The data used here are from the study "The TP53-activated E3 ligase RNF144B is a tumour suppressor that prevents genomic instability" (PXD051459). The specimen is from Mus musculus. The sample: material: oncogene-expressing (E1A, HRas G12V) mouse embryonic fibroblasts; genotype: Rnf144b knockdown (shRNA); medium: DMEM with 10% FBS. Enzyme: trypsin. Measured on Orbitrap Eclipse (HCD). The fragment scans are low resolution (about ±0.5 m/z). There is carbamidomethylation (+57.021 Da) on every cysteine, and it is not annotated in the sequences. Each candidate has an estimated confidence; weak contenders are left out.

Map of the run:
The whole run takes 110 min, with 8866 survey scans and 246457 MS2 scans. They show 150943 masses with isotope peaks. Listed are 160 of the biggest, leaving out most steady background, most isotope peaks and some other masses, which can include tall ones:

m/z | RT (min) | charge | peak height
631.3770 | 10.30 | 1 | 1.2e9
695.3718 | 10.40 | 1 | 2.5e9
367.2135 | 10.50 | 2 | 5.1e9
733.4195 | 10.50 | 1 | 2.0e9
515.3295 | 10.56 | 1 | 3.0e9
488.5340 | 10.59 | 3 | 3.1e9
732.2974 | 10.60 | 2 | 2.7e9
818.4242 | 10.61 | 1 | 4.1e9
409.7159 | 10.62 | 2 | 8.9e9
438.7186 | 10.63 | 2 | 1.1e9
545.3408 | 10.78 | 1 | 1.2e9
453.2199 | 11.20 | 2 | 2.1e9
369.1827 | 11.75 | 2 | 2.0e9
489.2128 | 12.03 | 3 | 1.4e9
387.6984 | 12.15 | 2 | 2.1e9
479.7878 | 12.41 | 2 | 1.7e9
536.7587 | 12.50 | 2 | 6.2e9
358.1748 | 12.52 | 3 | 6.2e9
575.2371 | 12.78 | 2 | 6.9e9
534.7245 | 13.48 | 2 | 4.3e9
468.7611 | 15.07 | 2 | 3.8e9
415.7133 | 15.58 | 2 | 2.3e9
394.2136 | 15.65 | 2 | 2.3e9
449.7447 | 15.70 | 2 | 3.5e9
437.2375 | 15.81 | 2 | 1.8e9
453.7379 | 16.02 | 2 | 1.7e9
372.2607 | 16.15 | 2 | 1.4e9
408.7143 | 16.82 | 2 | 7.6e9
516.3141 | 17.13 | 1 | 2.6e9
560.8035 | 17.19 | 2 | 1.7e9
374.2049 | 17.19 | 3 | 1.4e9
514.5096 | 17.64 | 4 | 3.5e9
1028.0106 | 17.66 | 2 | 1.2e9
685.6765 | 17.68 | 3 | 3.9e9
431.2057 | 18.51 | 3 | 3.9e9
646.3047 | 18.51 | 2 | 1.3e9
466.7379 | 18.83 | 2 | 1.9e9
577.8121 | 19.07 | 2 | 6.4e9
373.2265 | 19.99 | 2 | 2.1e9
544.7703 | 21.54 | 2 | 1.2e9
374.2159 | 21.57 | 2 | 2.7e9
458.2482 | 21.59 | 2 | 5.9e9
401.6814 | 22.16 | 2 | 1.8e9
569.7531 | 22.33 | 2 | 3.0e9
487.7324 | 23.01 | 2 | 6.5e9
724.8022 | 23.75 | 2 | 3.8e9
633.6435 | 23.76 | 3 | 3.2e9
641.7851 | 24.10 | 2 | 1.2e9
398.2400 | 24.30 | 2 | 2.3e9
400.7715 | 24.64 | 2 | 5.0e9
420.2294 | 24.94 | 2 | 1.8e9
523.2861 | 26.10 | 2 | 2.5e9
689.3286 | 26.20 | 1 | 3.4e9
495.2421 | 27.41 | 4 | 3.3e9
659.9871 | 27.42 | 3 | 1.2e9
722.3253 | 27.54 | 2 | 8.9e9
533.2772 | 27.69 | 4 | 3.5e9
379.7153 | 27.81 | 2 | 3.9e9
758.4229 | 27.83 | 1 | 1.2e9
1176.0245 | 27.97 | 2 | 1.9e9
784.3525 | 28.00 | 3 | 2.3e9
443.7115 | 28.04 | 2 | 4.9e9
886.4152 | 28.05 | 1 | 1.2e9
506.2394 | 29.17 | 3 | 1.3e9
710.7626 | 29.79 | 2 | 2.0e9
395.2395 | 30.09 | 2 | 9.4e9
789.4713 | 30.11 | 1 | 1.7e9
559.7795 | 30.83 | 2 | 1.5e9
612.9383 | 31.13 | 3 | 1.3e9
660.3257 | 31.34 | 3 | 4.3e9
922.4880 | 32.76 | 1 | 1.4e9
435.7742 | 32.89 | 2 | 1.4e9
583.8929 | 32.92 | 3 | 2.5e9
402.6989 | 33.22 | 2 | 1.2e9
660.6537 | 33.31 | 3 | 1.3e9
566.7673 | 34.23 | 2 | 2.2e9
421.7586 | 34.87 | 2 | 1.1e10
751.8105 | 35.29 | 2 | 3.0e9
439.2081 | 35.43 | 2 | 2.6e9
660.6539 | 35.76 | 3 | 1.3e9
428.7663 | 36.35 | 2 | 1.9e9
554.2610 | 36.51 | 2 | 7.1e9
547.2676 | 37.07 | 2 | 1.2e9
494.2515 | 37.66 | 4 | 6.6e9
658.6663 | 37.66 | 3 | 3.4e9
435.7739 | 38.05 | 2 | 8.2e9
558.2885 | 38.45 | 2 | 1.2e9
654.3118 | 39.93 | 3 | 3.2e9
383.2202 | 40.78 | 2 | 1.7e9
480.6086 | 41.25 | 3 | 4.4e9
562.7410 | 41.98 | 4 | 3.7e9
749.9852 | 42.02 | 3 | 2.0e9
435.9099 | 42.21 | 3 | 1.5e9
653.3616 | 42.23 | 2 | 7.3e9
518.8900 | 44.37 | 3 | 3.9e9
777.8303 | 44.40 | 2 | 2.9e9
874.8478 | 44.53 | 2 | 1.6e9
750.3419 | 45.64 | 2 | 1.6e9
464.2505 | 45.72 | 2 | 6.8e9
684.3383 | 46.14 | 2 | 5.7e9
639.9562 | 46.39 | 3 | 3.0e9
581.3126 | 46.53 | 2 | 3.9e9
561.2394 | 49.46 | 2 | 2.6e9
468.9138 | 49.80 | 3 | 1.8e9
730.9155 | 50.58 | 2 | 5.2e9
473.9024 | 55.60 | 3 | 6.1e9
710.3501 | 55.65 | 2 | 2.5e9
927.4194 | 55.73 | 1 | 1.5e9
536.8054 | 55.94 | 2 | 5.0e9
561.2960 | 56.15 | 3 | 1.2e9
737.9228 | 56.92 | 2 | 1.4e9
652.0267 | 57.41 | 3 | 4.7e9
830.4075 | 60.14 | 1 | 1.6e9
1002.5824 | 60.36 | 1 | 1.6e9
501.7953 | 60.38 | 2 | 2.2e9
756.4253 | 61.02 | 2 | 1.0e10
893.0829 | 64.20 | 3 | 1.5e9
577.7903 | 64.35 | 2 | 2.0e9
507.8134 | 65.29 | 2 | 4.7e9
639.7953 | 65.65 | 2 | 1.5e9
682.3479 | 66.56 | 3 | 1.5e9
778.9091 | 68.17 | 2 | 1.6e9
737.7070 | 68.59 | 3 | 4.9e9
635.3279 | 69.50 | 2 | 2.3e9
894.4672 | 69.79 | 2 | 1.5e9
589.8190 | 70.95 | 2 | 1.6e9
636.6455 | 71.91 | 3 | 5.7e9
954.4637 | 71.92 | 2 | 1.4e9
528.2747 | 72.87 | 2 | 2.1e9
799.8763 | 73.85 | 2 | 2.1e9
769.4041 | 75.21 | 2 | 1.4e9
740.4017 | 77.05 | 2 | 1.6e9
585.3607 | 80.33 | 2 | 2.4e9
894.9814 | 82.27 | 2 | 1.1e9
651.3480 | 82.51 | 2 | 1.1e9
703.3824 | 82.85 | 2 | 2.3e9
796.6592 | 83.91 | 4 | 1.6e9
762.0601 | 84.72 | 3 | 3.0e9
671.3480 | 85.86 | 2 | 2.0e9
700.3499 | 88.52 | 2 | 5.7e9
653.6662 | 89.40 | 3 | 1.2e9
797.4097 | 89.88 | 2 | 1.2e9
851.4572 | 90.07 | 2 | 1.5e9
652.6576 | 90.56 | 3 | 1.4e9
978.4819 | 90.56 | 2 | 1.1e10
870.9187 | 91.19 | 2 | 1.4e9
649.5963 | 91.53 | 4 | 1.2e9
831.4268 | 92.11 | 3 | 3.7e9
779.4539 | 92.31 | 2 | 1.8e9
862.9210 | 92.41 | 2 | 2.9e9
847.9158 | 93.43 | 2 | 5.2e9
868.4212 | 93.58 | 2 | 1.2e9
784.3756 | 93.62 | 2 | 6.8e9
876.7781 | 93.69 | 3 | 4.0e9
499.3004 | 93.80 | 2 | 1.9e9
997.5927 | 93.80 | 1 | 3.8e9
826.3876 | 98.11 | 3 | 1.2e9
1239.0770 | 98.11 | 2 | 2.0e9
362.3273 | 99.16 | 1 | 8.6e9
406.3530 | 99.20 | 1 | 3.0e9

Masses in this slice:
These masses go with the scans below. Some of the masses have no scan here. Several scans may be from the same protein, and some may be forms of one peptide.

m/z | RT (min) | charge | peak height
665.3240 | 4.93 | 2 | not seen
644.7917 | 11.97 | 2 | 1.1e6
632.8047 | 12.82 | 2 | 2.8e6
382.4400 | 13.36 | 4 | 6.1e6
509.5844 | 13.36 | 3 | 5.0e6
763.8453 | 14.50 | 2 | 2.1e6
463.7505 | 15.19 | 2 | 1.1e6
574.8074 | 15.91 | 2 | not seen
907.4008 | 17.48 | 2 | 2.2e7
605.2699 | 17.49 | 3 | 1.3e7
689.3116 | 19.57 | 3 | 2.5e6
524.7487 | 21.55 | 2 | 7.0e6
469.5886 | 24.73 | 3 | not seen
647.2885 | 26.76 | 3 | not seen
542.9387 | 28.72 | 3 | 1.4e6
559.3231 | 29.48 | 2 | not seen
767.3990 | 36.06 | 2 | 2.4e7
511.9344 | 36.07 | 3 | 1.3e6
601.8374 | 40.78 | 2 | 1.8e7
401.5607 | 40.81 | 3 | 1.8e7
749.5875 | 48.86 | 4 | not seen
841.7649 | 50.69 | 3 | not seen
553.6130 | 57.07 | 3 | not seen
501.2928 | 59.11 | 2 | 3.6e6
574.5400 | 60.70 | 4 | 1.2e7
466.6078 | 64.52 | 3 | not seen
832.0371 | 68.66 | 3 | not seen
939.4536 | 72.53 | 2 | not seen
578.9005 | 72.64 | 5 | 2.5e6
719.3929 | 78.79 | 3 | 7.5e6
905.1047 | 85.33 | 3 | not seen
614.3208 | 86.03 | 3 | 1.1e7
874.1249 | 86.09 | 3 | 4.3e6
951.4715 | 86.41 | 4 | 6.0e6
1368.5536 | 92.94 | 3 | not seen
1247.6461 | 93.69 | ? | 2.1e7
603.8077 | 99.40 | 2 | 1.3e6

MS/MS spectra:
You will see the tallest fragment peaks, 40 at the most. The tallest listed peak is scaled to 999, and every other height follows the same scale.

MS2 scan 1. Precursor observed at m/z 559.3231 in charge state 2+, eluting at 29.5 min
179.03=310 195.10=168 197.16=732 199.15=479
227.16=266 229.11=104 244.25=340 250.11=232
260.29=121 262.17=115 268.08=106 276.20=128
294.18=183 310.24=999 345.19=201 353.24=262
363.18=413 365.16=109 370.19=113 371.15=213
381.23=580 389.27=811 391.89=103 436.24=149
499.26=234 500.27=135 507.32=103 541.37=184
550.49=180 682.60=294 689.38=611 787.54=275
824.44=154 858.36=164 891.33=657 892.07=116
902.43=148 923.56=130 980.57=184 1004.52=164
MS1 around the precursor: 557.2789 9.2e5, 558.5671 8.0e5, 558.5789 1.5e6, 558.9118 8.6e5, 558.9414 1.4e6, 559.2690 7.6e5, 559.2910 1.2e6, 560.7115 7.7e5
Peaks accounted for:
mz,ion
260.29,y2
389.27,y3
824.44,y8
923.56,y9
980.57,y10
195.10,b2
294.18,b3
365.16,b4
436.24,b5
858.36,b9
371.15,y3-H2O
276.20,b3-H2O
550.49,p-H2O^2
Top candidate: HGVAAPPVELK, 0.99
Source protein: Synaptonemal complex central element protein 2 (Syce2, Q505B8)

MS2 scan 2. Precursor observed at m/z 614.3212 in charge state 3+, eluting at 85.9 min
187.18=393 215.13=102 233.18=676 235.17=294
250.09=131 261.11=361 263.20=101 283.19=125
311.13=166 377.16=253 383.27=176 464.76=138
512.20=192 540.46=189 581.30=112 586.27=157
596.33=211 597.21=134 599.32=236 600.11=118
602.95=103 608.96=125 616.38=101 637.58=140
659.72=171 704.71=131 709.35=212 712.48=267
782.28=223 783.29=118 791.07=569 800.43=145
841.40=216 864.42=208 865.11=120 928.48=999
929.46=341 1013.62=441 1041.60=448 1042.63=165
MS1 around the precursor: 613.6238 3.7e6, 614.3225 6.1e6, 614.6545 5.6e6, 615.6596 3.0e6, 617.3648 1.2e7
Peaks accounted for:
mz,ion
383.27,y3
512.20,y4
599.32,y5
712.48,y6
841.40,y7
928.48,y8
464.76,y8^2
1041.60,y9
602.95,y10^2
659.72,y11^2
709.35,y12^2
791.07,y13^2
864.42,y14^2
261.11,b2
800.43,b6
581.30,y5-H2O
233.18,a2
929.46,y8 isotope
1042.63,y9 isotope
Top candidate: IFYVNYLSELSEHVK, 0.99
Source protein: Rho GTPase-activating protein 1 (Arhgap1, Q5FWK3)

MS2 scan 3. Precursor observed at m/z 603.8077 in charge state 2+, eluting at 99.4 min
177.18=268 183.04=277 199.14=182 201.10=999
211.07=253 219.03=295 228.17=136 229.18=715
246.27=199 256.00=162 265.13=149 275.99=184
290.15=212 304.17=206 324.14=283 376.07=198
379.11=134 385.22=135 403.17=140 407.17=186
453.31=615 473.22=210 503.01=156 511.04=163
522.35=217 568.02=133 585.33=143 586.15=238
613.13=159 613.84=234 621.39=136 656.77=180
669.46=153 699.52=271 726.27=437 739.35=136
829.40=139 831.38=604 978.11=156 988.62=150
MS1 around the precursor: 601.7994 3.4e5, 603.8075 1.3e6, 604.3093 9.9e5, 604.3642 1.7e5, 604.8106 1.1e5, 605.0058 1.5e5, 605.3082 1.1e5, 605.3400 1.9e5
Peaks accounted for:
mz,ion
219.03,y2
379.11,y3
621.39,y5
831.38,y7
229.18,b2
376.07,b3
473.22,b4
586.15,b5
699.52,b6
988.62,b8
211.07,b2-H2O
201.10,a2
Top candidate: DLFPLLECLS, 0.99
Source protein: Transportin-1 (Tnpo1, Q8BFY9) (or a close relative)

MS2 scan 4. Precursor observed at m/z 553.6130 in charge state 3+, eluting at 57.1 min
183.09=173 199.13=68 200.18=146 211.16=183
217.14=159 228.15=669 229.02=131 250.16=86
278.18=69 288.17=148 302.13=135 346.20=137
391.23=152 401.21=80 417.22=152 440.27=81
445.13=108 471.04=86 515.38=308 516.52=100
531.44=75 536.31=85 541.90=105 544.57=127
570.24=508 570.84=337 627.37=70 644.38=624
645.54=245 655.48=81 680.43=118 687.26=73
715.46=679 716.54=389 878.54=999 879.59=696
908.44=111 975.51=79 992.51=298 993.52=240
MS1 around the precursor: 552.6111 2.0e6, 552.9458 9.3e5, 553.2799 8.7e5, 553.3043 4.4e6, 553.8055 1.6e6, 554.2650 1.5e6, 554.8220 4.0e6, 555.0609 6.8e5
Peaks accounted for:
mz,ion
288.17,y2
715.46,y6
401.21,b4
570.24,y5-NH3
199.13,a2
716.54,y6 isotope
Top candidate: LLSSIADDEQPDSIR, 0.90
Source protein: tRNA-specific adenosine deaminase 1 (Adat1, Q9JHI2)

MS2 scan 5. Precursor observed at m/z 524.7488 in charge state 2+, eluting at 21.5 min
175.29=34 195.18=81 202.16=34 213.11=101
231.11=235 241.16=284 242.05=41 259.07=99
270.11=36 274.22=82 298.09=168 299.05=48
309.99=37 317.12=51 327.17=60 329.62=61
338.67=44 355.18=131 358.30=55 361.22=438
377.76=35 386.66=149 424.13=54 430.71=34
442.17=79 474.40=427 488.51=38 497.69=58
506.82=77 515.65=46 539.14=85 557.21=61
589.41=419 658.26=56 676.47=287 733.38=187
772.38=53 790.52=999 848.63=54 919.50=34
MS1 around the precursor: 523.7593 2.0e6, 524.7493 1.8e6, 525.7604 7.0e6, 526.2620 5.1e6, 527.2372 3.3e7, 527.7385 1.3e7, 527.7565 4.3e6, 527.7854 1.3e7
Peaks accounted for:
mz,ion
175.29,y1
274.22,y2
361.22,y3
474.40,y4
589.41,y5
676.47,y6
338.67,y6^2
733.38,y7
790.52,y8
919.50,y9
259.07,b2
772.38,y8-H2O
386.66,y8-H2O^2
241.16,b2-H2O
298.09,b3-H2O
355.18,b4-H2O
442.17,b5-H2O
557.21,b6-H2O
231.11,a2
Top candidate: EEGGSDLSVR, 0.99
Source protein: G1/S-specific cyclin-E1 (Ccne1, Q61457)

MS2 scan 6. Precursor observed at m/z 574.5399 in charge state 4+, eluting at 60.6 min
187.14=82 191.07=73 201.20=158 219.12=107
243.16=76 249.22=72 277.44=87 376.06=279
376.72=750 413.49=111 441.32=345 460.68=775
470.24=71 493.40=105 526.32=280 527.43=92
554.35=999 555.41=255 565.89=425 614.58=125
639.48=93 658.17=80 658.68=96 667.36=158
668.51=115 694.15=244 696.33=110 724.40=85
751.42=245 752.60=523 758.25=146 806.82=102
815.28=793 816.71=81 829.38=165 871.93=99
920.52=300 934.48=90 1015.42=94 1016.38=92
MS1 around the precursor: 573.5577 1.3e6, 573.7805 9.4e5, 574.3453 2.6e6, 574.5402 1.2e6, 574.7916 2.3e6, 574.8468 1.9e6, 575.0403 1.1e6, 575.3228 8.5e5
Peaks accounted for:
mz,ion
758.25,y7
829.38,y8
1015.42,y9
658.68,y11^2
694.15,y12^2
815.28,y15^2
441.32,b5
554.35,b6
667.36,b7
724.40,b8
243.16,a3
639.48,a7
526.32,y5-NH3 or a6
555.41,b6 isotope
Top candidate: RGGGLLIGGQAWNWASQHGSDK, 0.90
Source protein: TRPM8 channel-associated factor 2 (Tcaf2, Q921K8)

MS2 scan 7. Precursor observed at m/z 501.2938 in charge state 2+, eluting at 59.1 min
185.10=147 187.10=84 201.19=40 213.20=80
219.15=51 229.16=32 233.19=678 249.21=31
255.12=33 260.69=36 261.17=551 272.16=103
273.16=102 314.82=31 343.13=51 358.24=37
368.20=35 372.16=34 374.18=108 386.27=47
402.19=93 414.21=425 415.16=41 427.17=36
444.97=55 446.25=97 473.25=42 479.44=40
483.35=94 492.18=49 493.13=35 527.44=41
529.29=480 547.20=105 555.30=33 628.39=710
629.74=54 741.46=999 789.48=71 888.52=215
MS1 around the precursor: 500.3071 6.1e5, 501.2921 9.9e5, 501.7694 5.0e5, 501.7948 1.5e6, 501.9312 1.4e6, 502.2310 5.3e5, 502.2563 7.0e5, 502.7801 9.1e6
Peaks accounted for:
mz,ion
187.10,y2
343.13,y3
414.21,y4
529.29,y5
628.39,y6
314.82,y6^2
741.46,y7
888.52,y8
444.97,y8^2
261.17,b2
374.18,b3
473.25,b4
233.19,a2
415.16,y4 isotope
Top candidate: LFIVDARPA, 0.99
Source protein: NSFL1 cofactor p47 (Nsfl1c, Q9CZ44)

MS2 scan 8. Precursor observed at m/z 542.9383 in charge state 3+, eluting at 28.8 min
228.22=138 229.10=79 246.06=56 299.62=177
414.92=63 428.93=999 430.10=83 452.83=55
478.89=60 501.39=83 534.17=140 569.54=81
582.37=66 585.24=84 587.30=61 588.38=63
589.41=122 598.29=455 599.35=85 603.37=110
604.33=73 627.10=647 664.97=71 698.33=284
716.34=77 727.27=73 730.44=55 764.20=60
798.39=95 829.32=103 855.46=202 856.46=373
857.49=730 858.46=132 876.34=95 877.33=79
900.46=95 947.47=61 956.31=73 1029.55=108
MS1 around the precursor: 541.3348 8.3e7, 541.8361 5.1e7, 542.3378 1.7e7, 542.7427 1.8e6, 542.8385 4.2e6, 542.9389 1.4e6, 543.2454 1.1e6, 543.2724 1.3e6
Peaks accounted for:
mz,ion
501.39,y5
598.29,y6
299.62,y6^2
798.39,y8
585.24,b6
698.33,b7
829.32,b8
900.46,b9
1029.55,b10
Top candidate: RQGDAGIMAEPASAPR, 0.99
Source protein: Uncharacterized protein C9orf40 homolog (Q8VCE4)

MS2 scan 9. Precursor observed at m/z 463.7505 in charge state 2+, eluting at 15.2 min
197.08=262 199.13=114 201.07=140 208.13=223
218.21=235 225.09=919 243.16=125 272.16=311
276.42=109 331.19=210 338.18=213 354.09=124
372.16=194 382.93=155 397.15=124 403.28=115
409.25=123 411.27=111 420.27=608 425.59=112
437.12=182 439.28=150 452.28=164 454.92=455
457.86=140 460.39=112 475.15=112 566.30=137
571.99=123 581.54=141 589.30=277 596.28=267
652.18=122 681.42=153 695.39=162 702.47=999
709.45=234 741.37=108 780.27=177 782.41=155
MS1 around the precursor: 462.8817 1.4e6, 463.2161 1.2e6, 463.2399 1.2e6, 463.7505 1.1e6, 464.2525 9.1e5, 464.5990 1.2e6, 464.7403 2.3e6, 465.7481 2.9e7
Peaks accounted for:
mz,ion
218.21,y2
331.19,y3
460.39,y4
589.30,y5
702.47,y6
420.27,y7^2
225.09,b2
338.18,b3
596.28,b5
709.45,b6
197.08,a2
439.28,a4
454.92,p-H2O^2
Top candidate: SHLEELAK, 0.99
Source protein: eIF-2-alpha kinase GCN2 (Eif2ak4, Q9QZ05)

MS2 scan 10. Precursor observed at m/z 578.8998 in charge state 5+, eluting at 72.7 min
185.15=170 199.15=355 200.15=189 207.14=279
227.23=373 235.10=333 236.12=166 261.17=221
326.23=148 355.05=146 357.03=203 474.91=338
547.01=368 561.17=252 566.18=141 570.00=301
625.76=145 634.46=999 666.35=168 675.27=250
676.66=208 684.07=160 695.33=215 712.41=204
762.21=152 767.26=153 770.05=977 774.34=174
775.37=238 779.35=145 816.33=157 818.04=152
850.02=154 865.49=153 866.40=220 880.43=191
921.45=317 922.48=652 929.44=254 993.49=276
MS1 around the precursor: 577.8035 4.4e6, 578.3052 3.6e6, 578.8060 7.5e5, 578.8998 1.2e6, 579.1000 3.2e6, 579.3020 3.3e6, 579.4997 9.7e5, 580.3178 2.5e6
Peaks accounted for:
mz,ion
261.17,y2
666.35,y5
779.35,y6
634.46,y10^2
684.07,y11^2
712.41,y12^2
770.05,y13^2
227.23,b2
326.23,b3
547.01,b10^2
199.15,a2
Top candidate: ILVLVSHSQDFLN(deam)GVCTNIIHMHNK, 0.95
Source protein: ATP-binding cassette sub-family F member 2 (Abcf2, Q99LE6)

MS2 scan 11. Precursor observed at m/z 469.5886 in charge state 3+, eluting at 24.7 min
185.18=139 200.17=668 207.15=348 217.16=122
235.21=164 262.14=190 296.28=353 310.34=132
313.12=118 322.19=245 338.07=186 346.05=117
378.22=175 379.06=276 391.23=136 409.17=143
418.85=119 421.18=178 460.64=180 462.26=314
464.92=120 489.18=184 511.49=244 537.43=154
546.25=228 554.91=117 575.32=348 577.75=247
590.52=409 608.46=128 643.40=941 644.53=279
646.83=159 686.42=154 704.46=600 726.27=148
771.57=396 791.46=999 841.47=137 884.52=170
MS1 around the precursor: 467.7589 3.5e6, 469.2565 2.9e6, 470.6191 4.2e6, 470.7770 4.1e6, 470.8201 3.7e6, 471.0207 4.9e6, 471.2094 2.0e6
Peaks accounted for:
mz,ion
489.18,y4
546.25,y5
643.40,y6
322.19,y6^2
771.57,y7
884.52,y8
511.49,y9^2
554.91,y10^2
590.52,y11^2
646.83,y12^2
262.14,b5^2
200.17,a2
644.53,y6 isotope
Top candidate: NLASHIQPGTVNR, 0.99
Source protein: Transcriptional repressor p66-beta (Gatad2b, Q8VHR5)

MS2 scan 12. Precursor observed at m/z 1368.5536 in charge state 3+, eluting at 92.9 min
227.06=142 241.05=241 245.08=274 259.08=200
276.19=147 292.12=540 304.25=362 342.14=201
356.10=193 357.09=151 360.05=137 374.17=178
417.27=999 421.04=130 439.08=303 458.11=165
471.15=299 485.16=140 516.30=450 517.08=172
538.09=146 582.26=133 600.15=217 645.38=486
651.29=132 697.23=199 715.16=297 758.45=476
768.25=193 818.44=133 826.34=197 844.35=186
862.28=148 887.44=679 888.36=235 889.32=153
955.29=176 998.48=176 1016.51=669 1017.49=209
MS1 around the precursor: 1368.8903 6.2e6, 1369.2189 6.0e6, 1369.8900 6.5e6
Peaks accounted for:
mz,ion
304.25,y2
417.27,y3
516.30,y4
645.38,y5
758.45,y6
887.44,y7
1016.51,y8
292.12,b2
439.08,b3
768.25,b6
998.48,y8-H2O
888.36,y7 isotope
1017.49,y8 isotope
Top candidate: YQFVTEPEDEEDEEDEEEEEDDEDLEELEVLER, 0.90
Source protein: Reticulon-4 (Rtn4, Q99P72)

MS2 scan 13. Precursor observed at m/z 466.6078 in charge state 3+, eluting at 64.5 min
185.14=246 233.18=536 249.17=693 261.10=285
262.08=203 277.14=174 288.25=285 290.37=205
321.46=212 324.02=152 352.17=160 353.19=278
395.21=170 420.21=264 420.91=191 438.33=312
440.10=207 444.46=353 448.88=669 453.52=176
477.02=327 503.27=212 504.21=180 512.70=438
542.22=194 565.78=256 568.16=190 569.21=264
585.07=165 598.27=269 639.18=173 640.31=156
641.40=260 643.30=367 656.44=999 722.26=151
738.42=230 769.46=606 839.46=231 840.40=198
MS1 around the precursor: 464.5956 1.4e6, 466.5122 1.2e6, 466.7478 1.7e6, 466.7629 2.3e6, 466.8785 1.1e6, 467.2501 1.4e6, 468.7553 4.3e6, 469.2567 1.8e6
Peaks accounted for: -
Top candidate: no reliable match

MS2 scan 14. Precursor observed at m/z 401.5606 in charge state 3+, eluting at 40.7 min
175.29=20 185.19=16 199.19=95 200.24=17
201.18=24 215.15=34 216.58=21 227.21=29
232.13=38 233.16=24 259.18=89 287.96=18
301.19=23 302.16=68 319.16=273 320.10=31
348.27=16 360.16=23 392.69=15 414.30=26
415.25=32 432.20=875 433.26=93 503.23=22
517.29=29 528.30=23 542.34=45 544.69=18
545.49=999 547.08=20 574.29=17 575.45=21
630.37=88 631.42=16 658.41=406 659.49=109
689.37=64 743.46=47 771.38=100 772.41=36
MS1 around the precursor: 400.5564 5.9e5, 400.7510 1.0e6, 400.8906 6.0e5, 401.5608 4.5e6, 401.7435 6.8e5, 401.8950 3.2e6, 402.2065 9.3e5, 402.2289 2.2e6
Peaks accounted for:
mz,ion
232.13,y2
319.16,y3
545.49,y5
658.41,y6
771.38,b6
215.15,y2-NH3
301.19,y3-H2O
302.16,y3-NH3
517.29,a4
630.37,a5
432.20,y4 or b3
659.49,y6 isotope
772.41,b6 isotope
Top candidate: RCDIIIISGR, 0.99
Source protein: Vigilin (Hdlbp, Q8VDJ3)

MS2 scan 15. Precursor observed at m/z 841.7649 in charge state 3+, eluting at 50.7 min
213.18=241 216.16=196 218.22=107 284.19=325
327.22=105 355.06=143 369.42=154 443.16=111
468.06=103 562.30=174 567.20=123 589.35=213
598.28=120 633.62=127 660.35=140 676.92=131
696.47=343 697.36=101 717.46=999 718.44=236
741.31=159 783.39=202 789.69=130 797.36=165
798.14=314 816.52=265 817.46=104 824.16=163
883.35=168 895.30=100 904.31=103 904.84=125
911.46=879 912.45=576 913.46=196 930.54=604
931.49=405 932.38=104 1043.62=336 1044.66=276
Peaks accounted for:
mz,ion
218.22,y2
589.35,y6
660.35,y7
717.46,y8
816.52,y9
930.54,y10
1043.62,y11
284.19,b5^2
696.47,b6
783.39,b7
911.46,b8
562.30,b10^2
598.28,b11^2
633.62,b12^2
676.92,b13^2
741.31,b14^2
797.36,b15^2
904.31,b17^2
697.36,b6 isotope
718.44,y8 isotope
817.46,y9 isotope
912.45,b8 isotope
931.49,y10 isotope
1044.66,y11 isotope
Top candidate: RPDVVESQPDAASQLNVGASGNLAK, 0.99
Source protein: Methionine adenosyltransferase 2 subunit beta (Mat2b, Q99LB6)

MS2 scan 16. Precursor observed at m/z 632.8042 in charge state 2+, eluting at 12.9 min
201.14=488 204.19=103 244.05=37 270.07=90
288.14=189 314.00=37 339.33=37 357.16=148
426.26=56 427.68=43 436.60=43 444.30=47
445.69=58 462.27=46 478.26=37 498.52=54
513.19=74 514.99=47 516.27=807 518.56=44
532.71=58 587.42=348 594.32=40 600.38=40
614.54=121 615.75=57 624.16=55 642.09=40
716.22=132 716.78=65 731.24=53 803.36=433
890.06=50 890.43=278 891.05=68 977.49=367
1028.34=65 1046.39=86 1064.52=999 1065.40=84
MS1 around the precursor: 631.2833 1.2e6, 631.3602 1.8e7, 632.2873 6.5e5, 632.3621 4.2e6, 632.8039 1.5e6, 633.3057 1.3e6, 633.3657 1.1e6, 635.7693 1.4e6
Peaks accounted for:
mz,ion
204.19,y2
516.27,y5
587.42,y6
716.22,y7
803.36,y8
890.43,y9
445.69,y9^2
977.49,y10
1064.52,y11
532.71,y11^2
201.14,b2
288.14,b3
462.27,b5
270.07,b3-H2O
357.16,b4-H2O
444.30,b5-H2O
731.24,b8-H2O
1065.40,y11 isotope
Top candidate: SLSSSSEAPSQGK, 0.99
Source protein: Enoyl-CoA delta isomerase 3, peroxisomal (Eci3, Q78JN3) (or a close relative)

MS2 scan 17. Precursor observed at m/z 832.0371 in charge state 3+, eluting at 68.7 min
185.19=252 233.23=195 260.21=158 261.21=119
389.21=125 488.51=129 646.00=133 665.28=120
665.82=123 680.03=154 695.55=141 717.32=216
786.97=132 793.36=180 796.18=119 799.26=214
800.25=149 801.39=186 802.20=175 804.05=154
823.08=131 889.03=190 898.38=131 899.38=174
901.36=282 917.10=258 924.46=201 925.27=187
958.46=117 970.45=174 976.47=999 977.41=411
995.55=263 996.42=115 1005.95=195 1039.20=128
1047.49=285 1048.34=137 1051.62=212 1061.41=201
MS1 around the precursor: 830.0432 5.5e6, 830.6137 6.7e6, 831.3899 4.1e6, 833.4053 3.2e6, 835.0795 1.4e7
Peaks accounted for:
mz,ion
260.21,y2
976.47,y8
1047.49,y9
717.32,y13^2
901.36,b8
1061.41,b9
680.03,b12-H2O^2
1051.62,b19-H2O^2
977.41,y8 isotope
1048.34,y9 isotope
Top candidate: KPNMAMEVCVTDAAPDMEEDLK, 0.90
Source protein: Pre-rRNA-processing protein TSR1 homolog (Tsr1, Q5SWD9)

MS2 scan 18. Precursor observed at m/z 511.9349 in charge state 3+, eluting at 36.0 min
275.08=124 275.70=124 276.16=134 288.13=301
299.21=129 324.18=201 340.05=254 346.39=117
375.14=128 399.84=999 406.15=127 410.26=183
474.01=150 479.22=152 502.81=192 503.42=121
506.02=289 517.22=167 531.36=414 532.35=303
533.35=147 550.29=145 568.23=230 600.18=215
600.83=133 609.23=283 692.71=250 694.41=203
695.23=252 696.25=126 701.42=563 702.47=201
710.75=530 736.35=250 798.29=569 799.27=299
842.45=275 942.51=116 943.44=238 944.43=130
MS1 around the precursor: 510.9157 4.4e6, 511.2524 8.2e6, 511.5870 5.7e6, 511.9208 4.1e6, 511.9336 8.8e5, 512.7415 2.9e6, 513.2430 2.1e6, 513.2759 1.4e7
Peaks accounted for:
mz,ion
276.16,y2
701.42,y6
798.29,y7
399.84,y7^2
410.26,b5
568.23,b7
736.35,b9
694.41,b15^2
550.29,b7-H2O
324.18,b8-H2O^2
506.02,p-H2O^3
702.47,y6 isotope
799.27,y7 isotope
Top candidate: PGLAAASPAPPEAQEK, 0.90
Source protein: Cytochrome c oxidase copper chaperone (Cox17, P56394)

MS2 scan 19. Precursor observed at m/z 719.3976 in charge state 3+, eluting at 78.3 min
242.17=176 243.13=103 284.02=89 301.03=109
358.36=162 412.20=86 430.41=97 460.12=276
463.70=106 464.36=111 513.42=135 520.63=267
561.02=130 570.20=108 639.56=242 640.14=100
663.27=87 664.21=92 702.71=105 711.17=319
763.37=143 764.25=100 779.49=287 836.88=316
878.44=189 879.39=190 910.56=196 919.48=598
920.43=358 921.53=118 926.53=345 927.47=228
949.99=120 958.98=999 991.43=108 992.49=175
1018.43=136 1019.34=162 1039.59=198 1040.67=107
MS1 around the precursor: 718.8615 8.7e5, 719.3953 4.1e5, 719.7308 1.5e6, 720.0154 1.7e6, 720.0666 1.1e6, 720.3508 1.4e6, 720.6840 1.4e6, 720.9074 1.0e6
Peaks accounted for:
mz,ion
358.36,y3
919.48,y8
1018.43,y9
763.37,b7
926.53,b8
463.70,b8^2
1039.59,b9
520.63,b9^2
570.20,b10^2
711.17,b13^2
561.02,b10-H2O^2
242.17,a2
920.43,y8 isotope
927.47,b8 isotope
1040.67,b9 isotope
Top candidate: IRLPPGEYIVVPSTFEPNK, 0.90
Source protein: Calpain-1 catalytic subunit (Capn1, O35350)

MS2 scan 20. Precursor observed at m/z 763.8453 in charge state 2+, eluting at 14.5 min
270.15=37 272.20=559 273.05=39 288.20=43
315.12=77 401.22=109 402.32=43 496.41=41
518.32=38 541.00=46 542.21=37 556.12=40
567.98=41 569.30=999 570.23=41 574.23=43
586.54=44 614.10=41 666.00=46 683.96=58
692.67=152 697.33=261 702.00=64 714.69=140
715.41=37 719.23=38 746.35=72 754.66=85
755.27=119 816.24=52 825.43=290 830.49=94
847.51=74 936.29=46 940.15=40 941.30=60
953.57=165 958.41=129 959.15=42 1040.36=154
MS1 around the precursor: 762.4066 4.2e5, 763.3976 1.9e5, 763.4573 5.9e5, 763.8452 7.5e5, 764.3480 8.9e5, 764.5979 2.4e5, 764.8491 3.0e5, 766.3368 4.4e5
Peaks accounted for:
mz,ion
272.20,y2
401.22,y3
569.30,y5
697.33,y6
825.43,y7
953.57,y8
1040.36,y9
692.67,y13^2
315.12,b4
574.23,b7
830.49,b9
958.41,b10
556.12,b7-H2O
941.30,b10-NH3
754.66,p-H2O^2
570.23,y5 isotope
Top candidate: AAGDDGSQQQPAEPR, 0.99
Source protein: Myelin expression factor 2 (Myef2, Q8C854)

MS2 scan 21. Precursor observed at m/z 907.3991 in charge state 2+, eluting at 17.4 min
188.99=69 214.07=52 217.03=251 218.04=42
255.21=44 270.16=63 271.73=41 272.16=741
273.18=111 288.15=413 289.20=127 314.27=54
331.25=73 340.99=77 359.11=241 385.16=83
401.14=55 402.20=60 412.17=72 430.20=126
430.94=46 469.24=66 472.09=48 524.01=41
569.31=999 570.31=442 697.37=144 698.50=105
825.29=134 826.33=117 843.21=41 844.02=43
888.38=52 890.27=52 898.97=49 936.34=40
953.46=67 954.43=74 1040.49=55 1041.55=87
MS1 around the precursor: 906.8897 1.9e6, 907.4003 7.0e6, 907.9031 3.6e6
Compared with scan 20, this peptide measures about 287.11 Da heavier. Shared peaks include that scan's y2, y3, y5, y6, y7, y8 and y9.
Peaks accounted for:
mz,ion
272.16,y2
401.14,y3
472.09,y4
569.31,y5
697.37,y6
825.29,y7
953.46,y8
1040.49,y9
217.03,b2
288.15,b3
359.11,b4
430.20,b5
255.21,y2-NH3
270.16,b3-H2O
340.99,b4-H2O
412.17,b5-H2O
469.24,b6-H2O
843.21,b10-H2O
188.99,a2
331.25,a4
402.20,a5
570.31,y5 isotope
Top candidate: SEAAAGDDGSQQQPAEPR, 0.99
Source protein: Myelin expression factor 2 (Myef2, Q8C854)

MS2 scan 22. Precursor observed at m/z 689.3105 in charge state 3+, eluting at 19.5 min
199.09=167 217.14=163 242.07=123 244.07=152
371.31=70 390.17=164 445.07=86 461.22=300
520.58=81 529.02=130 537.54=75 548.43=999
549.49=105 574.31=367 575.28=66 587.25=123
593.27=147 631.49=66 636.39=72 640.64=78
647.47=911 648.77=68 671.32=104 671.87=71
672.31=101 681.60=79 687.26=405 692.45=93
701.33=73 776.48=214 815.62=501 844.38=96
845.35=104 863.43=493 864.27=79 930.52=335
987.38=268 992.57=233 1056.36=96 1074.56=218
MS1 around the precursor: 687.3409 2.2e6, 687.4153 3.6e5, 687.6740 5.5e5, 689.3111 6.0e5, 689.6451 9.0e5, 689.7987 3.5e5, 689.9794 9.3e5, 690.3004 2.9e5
Peaks accounted for:
mz,ion
390.17,y3
461.22,y4
548.43,y5
647.47,y6
776.48,y7
863.43,y8
992.57,y9
445.07,b3
574.31,b4
687.26,b5
815.62,b6
930.52,b7
987.38,b8
1074.56,b9
845.35,y8-H2O
681.60,y13-H2O^2
529.02,b9-H2O^2
593.27,b10-H2O^2
701.33,b12-H2O^2
549.49,y5 isotope
575.28,b4 isotope
864.27,y8 isotope
Top candidate: RCQEIQN(deam)GSESEVSASQR, 0.95
Source protein: Protein SGT1 homolog (Sugt1, Q9CX34)

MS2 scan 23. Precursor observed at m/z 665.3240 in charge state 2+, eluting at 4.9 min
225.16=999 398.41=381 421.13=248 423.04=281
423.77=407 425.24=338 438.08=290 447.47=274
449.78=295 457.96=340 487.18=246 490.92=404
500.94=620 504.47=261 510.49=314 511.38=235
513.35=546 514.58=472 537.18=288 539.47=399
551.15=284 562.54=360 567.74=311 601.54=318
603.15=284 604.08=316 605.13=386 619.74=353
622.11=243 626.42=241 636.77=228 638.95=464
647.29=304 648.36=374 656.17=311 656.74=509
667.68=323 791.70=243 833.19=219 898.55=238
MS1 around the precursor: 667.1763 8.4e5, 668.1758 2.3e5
Peaks accounted for: -
Top candidate: no confident match

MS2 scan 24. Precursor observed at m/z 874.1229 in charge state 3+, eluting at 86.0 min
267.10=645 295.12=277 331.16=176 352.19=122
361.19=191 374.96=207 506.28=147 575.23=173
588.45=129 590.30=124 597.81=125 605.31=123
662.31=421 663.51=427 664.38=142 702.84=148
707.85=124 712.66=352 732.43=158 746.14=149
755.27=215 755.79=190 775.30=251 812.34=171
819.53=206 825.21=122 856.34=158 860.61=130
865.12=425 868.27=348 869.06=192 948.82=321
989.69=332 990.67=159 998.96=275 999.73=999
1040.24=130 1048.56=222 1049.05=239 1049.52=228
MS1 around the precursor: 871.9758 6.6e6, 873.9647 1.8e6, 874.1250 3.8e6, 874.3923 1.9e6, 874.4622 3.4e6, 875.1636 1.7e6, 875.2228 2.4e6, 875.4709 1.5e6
Peaks accounted for:
mz,ion
361.19,y3
590.30,y5
331.16,y6^2
732.43,y7
663.51,y13^2
712.66,y14^2
755.79,y15^2
812.34,y16^2
948.82,y18^2
999.73,y19^2
1049.05,y20^2
825.21,y24^3
295.12,b2
352.19,b3
1040.24,y20-H2O^2
506.28,b5-H2O
605.31,b6-H2O
865.12,b16-H2O^2
267.10,a2
856.34,a8 or y9-H2O
868.27,p-H2O^3
Top candidate: FFGTAVTCLLSPHSQ(deam)VAAAATQTLK, 0.70; alternatively FFGTAVTCLLSPHSQVAAAATQTLK picked at isotope +1, 0.15; alternatively another sequence or form, 0.15
Source protein: RRP12-like protein (Rrp12, Q6P5B0)

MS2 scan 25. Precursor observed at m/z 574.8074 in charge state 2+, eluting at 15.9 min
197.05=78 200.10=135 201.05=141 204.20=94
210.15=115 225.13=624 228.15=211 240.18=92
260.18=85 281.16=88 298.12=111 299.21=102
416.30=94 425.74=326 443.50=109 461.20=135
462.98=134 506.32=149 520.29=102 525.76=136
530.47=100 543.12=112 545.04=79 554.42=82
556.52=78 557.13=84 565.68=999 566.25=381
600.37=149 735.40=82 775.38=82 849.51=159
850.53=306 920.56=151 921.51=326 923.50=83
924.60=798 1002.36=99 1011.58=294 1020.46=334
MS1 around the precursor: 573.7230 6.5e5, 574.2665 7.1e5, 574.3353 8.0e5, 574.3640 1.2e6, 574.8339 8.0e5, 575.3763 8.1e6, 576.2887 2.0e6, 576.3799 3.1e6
Peaks accounted for:
mz,ion
600.37,y6
924.60,y9
462.98,y9^2
1011.58,y10
506.32,y10^2
225.13,b2
197.05,a2
565.68,p-H2O^2
Top candidate: HSPQVGPGLEK, 0.95
Source protein: Kinesin-like protein KIF20A (Kif20a, P97329)

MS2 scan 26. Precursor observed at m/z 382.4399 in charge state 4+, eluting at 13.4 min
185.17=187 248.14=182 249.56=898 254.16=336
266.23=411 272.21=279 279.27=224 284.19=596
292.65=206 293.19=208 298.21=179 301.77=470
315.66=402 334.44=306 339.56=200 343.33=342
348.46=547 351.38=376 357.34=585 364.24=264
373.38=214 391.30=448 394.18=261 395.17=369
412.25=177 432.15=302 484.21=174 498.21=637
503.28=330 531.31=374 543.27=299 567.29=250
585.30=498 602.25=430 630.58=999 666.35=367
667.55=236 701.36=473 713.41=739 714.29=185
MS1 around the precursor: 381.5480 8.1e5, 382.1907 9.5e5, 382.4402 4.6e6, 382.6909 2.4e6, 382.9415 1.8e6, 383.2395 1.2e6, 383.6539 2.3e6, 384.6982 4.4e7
Peaks accounted for:
mz,ion
284.19,y2
412.25,y3
543.27,y4
701.36,y6
351.38,y6^2
254.16,b2
498.21,b4
585.30,b5
293.19,b5^2
713.41,b6
357.34,b6^2
266.23,y2-H2O
394.18,y3-H2O
567.29,b5-H2O
272.21,y4^2 or y7^3
484.21,b9-NH3^2 or b9-H2O^2
714.29,b6 isotope
Top candidate: PREDSQLASMQHK, 0.99
Source protein: Microtubule-associated protein 4 (Map4, P27546)

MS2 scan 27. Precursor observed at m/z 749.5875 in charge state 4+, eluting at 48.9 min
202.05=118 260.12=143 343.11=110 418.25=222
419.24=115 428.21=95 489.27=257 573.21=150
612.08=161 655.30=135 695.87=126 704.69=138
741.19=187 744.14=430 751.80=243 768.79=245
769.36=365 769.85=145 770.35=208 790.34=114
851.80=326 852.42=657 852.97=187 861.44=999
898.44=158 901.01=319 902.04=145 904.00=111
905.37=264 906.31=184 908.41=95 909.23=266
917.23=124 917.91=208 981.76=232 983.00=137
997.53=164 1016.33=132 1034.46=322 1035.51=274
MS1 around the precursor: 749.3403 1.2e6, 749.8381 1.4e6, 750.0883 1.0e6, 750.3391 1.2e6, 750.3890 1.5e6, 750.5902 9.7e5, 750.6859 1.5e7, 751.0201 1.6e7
Peaks accounted for:
mz,ion
418.25,y4
489.27,y5
790.34,y8
612.08,b10^2
769.36,b13^2
861.44,b15^2
1016.33,y10-NH3
852.42,b15-H2O^2
343.11,y3-H2O or b3-NH3
655.30,b11^2 or b17^3
917.91,b16^2 or y25^3
Top candidate: FPDREEN(deam)PVHSVEPSIQENGDEAGEGR, 0.30; alternatively FPDREENPVHSVEPSIQEN(deam)GDEAGEGR, 0.05; alternatively another sequence or form, 0.65
Source protein: Vigilin (Hdlbp, Q8VDJ3), if the peptide is right

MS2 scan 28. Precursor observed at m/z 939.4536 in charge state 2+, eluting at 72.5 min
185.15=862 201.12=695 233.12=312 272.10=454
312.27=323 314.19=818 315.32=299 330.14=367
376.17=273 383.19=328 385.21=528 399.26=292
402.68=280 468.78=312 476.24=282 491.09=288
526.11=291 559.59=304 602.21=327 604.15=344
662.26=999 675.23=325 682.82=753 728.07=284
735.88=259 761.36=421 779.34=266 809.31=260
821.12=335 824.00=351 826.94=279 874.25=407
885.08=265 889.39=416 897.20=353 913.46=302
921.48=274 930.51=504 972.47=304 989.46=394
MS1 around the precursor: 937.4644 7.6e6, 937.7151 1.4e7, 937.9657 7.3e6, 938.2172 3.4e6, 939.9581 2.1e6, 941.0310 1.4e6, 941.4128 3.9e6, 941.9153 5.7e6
Peaks accounted for:
mz,ion
476.24,y4
662.26,y6
761.36,y7
989.46,y9
682.82,y12^2
185.15,b2
314.19,b3
385.21,b4
889.39,b8
930.51,p-H2O^2
Top candidate: ALEAEPYDDIVGETVEK, 0.99
Source protein: Microtubule-associated protein 4 (Map4, P27546)

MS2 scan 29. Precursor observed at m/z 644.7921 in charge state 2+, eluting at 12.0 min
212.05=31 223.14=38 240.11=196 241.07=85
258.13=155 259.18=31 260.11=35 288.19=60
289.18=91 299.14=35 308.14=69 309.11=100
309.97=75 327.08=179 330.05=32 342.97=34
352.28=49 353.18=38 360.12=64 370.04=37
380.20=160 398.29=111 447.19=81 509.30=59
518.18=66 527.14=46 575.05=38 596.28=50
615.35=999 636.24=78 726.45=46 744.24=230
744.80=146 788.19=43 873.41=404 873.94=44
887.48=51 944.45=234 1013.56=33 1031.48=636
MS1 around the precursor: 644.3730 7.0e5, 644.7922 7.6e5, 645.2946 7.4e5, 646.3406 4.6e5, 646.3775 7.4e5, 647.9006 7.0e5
Peaks accounted for:
mz,ion
289.18,y3
360.12,y4
447.19,y5
518.18,y6
615.35,y7
308.14,y7^2
744.24,y8
873.41,y9
944.45,y10
1031.48,y11
258.13,b2
299.14,y7-H2O^2
726.45,y8-H2O
1013.56,y11-H2O
240.11,b2-H2O
327.08,b3-H2O
398.29,b4-H2O
527.14,b5-H2O
Top candidate: EQSAEEPASAGGR, 0.99
Source protein: Intron Large complex component GCFC2 (Gcfc2, Q8BKT3)

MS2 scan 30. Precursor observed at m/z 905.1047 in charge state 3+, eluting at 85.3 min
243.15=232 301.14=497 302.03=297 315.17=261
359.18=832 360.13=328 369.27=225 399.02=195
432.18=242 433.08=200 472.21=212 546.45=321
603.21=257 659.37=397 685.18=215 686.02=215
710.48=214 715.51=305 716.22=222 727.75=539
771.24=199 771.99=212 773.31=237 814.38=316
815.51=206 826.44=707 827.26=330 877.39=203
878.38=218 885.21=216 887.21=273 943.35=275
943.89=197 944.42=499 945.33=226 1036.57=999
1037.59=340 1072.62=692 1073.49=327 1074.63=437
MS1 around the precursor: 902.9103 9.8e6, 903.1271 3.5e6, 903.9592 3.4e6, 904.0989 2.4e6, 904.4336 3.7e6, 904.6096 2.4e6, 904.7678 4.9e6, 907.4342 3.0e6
Peaks accounted for:
mz,ion
359.18,y3
472.21,y4
685.18,y6
814.38,y7
943.35,y8
1072.62,y9
944.42,y16^2
243.15,b2
826.44,b7
715.51,b12^2
771.99,b13^2
877.39,b15-NH3^2 or b15-H2O^2
815.51,y7 isotope
827.26,b7 isotope
1073.49,y9 isotope
Top candidate: ELSIHFVPGCCQ(deam)LVEEEVNIPSR, 0.70; alternatively ELSIHFVPGCCQLVEEEVN(deam)IPSR, 0.20
Source protein: Methionine adenosyltransferase 2 subunit beta (Mat2b, Q99LB6)

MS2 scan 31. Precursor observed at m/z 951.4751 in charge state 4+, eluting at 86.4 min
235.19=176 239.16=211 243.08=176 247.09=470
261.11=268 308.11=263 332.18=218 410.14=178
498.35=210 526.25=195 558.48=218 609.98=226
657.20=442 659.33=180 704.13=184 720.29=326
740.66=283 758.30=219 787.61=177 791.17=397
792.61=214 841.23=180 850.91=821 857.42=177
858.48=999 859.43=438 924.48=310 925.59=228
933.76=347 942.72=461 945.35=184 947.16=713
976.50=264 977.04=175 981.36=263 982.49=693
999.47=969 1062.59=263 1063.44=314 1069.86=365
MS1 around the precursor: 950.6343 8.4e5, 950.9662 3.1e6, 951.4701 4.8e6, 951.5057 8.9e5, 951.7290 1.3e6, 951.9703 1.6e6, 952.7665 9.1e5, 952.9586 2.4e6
Peaks accounted for:
mz,ion
858.48,y7
787.61,y14^2
924.48,y16^2
981.36,y17^2
1062.59,y18^2
1069.86,y27^3
239.16,b2
758.30,b6
857.42,b7
982.49,b25^3 or y25^3
859.43,y7 isotope
Top candidate: HTLDQYVESDYTLLYLHHGLTSDNKPSLSWLR picked at isotope +1, 0.50; alternatively HTLDQYVESDYTLLYLHHGLTSDN(deam)KPSLSWLR, 0.05; alternatively another sequence or form, 0.45
Source protein: Rho GTPase-activating protein 1 (Arhgap1, Q5FWK3), if the peptide is right

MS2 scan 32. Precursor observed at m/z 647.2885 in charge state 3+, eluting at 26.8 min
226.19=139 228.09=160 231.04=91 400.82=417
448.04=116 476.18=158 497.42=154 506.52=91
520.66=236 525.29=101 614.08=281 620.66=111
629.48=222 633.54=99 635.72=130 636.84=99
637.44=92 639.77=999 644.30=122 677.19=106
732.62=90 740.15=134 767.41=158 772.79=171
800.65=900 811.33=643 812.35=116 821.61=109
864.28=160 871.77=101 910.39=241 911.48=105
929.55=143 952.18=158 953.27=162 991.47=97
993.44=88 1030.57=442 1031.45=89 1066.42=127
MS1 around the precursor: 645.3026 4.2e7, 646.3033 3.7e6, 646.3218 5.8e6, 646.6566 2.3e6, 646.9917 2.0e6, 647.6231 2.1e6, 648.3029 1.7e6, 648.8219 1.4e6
Peaks accounted for:
mz,ion
476.18,y4
800.65,y7
400.82,y7^2
929.55,y8
1030.57,y9
740.15,b7
811.33,b8
910.39,b9
506.52,b10^2
993.44,b10-H2O
497.42,b10-H2O^2
812.35,b8 isotope
1031.45,y9 isotope
Top candidate: GHEEN(deam)GDAVTEPQVAEEK, 0.80; alternatively another sequence or form, 0.20
Source protein: ATP-binding cassette sub-family F member 2 (Abcf2, Q99LE6), if the peptide is right

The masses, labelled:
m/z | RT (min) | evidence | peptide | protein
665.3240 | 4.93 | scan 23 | not assigned | -
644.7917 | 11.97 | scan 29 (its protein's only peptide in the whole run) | EQSAEEPASAGGR | Gcfc2 (rests on one peptide)
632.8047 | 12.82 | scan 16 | SLSSSSEAPSQGK | Eci3 (or a close relative)
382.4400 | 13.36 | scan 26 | PREDSQLASMQHK | Map4
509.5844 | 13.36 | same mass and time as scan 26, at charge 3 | PREDSQLASMQHK | Map4
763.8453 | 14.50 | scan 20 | AAGDDGSQQQPAEPR | Myef2
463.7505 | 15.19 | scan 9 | SHLEELAK | Eif2ak4
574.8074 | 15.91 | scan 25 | HSPQVGPGLEK | Kif20a
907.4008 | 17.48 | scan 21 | SEAAAGDDGSQQQPAEPR | Myef2
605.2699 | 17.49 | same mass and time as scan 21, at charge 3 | SEAAAGDDGSQQQPAEPR | Myef2
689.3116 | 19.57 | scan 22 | RCQEIQN(deam)GSESEVSASQR | Sugt1
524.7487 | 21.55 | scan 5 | EEGGSDLSVR | Ccne1
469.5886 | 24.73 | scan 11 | NLASHIQPGTVNR | Gatad2b
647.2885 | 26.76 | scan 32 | GHEEN(deam)GDAVTEPQVAEEK (uncertain) | Abcf2, if the peptide is right
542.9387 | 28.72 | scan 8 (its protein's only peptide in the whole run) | RQGDAGIMAEPASAPR | Uncharacterized protein C9orf40 homolog (Q8VCE4) (rests on one peptide)
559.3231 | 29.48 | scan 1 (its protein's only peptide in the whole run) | HGVAAPPVELK | Syce2 (rests on one peptide)
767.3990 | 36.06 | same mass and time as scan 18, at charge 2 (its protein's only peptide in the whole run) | PGLAAASPAPPEAQEK | Cox17 (rests on one peptide)
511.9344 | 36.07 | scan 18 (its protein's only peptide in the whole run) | PGLAAASPAPPEAQEK | Cox17 (rests on one peptide)
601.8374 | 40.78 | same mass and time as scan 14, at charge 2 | RCDIIIISGR | Hdlbp
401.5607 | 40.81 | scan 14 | RCDIIIISGR | Hdlbp
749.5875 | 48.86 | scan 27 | FPDREEN(deam)PVHSVEPSIQENGDEAGEGR (only a guess) | Hdlbp, if the peptide is right
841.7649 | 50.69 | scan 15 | RPDVVESQPDAASQLNVGASGNLAK | Mat2b
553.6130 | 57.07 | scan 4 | LLSSIADDEQPDSIR | Adat1
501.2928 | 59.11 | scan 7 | LFIVDARPA | Nsfl1c
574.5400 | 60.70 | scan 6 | RGGGLLIGGQAWNWASQHGSDK | Tcaf2
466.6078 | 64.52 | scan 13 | not assigned | -
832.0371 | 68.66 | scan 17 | KPNMAMEVCVTDAAPDMEEDLK | Tsr1
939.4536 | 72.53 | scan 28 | ALEAEPYDDIVGETVEK | Map4
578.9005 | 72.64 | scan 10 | ILVLVSHSQDFLN(deam)GVCTNIIHMHNK | Abcf2
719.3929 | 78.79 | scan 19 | IRLPPGEYIVVPSTFEPNK | Capn1
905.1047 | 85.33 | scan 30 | ELSIHFVPGCCQ(deam)LVEEEVNIPSR (site uncertain) | Mat2b
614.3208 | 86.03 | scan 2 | IFYVNYLSELSEHVK | Arhgap1
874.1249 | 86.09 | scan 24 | FFGTAVTCLLSPHSQ(deam)VAAAATQTLK (uncertain) | Rrp12
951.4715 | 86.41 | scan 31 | HTLDQYVESDYTLLYLHHGLTSDNKPSLSWLR picked at isotope +1 (uncertain) | Arhgap1, if the peptide is right
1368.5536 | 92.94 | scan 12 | YQFVTEPEDEEDEEDEEEEEDDEDLEELEVLER | Rtn4
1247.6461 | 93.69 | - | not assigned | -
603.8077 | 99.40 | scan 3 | DLFPLLECLS | Tnpo1 (or a close relative)

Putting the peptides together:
- Scans 15 and 30: 2 peptides of Methionine adenosyltransferase 2 subunit beta (Mat2b, Q99LB6). These scans cover residues 7-29 and 98-122 of its 334 residues.
- Scans 20 and 21: 2 peptides of Myelin expression factor 2 (Myef2, Q8C854). These scans cover residues 7-24 of its 591 residues.
- Scans 26 and 28: 2 peptides of Microtubule-associated protein 4 (Map4, P27546). These scans cover residues 28-44 and 575-587 of its 1125 residues.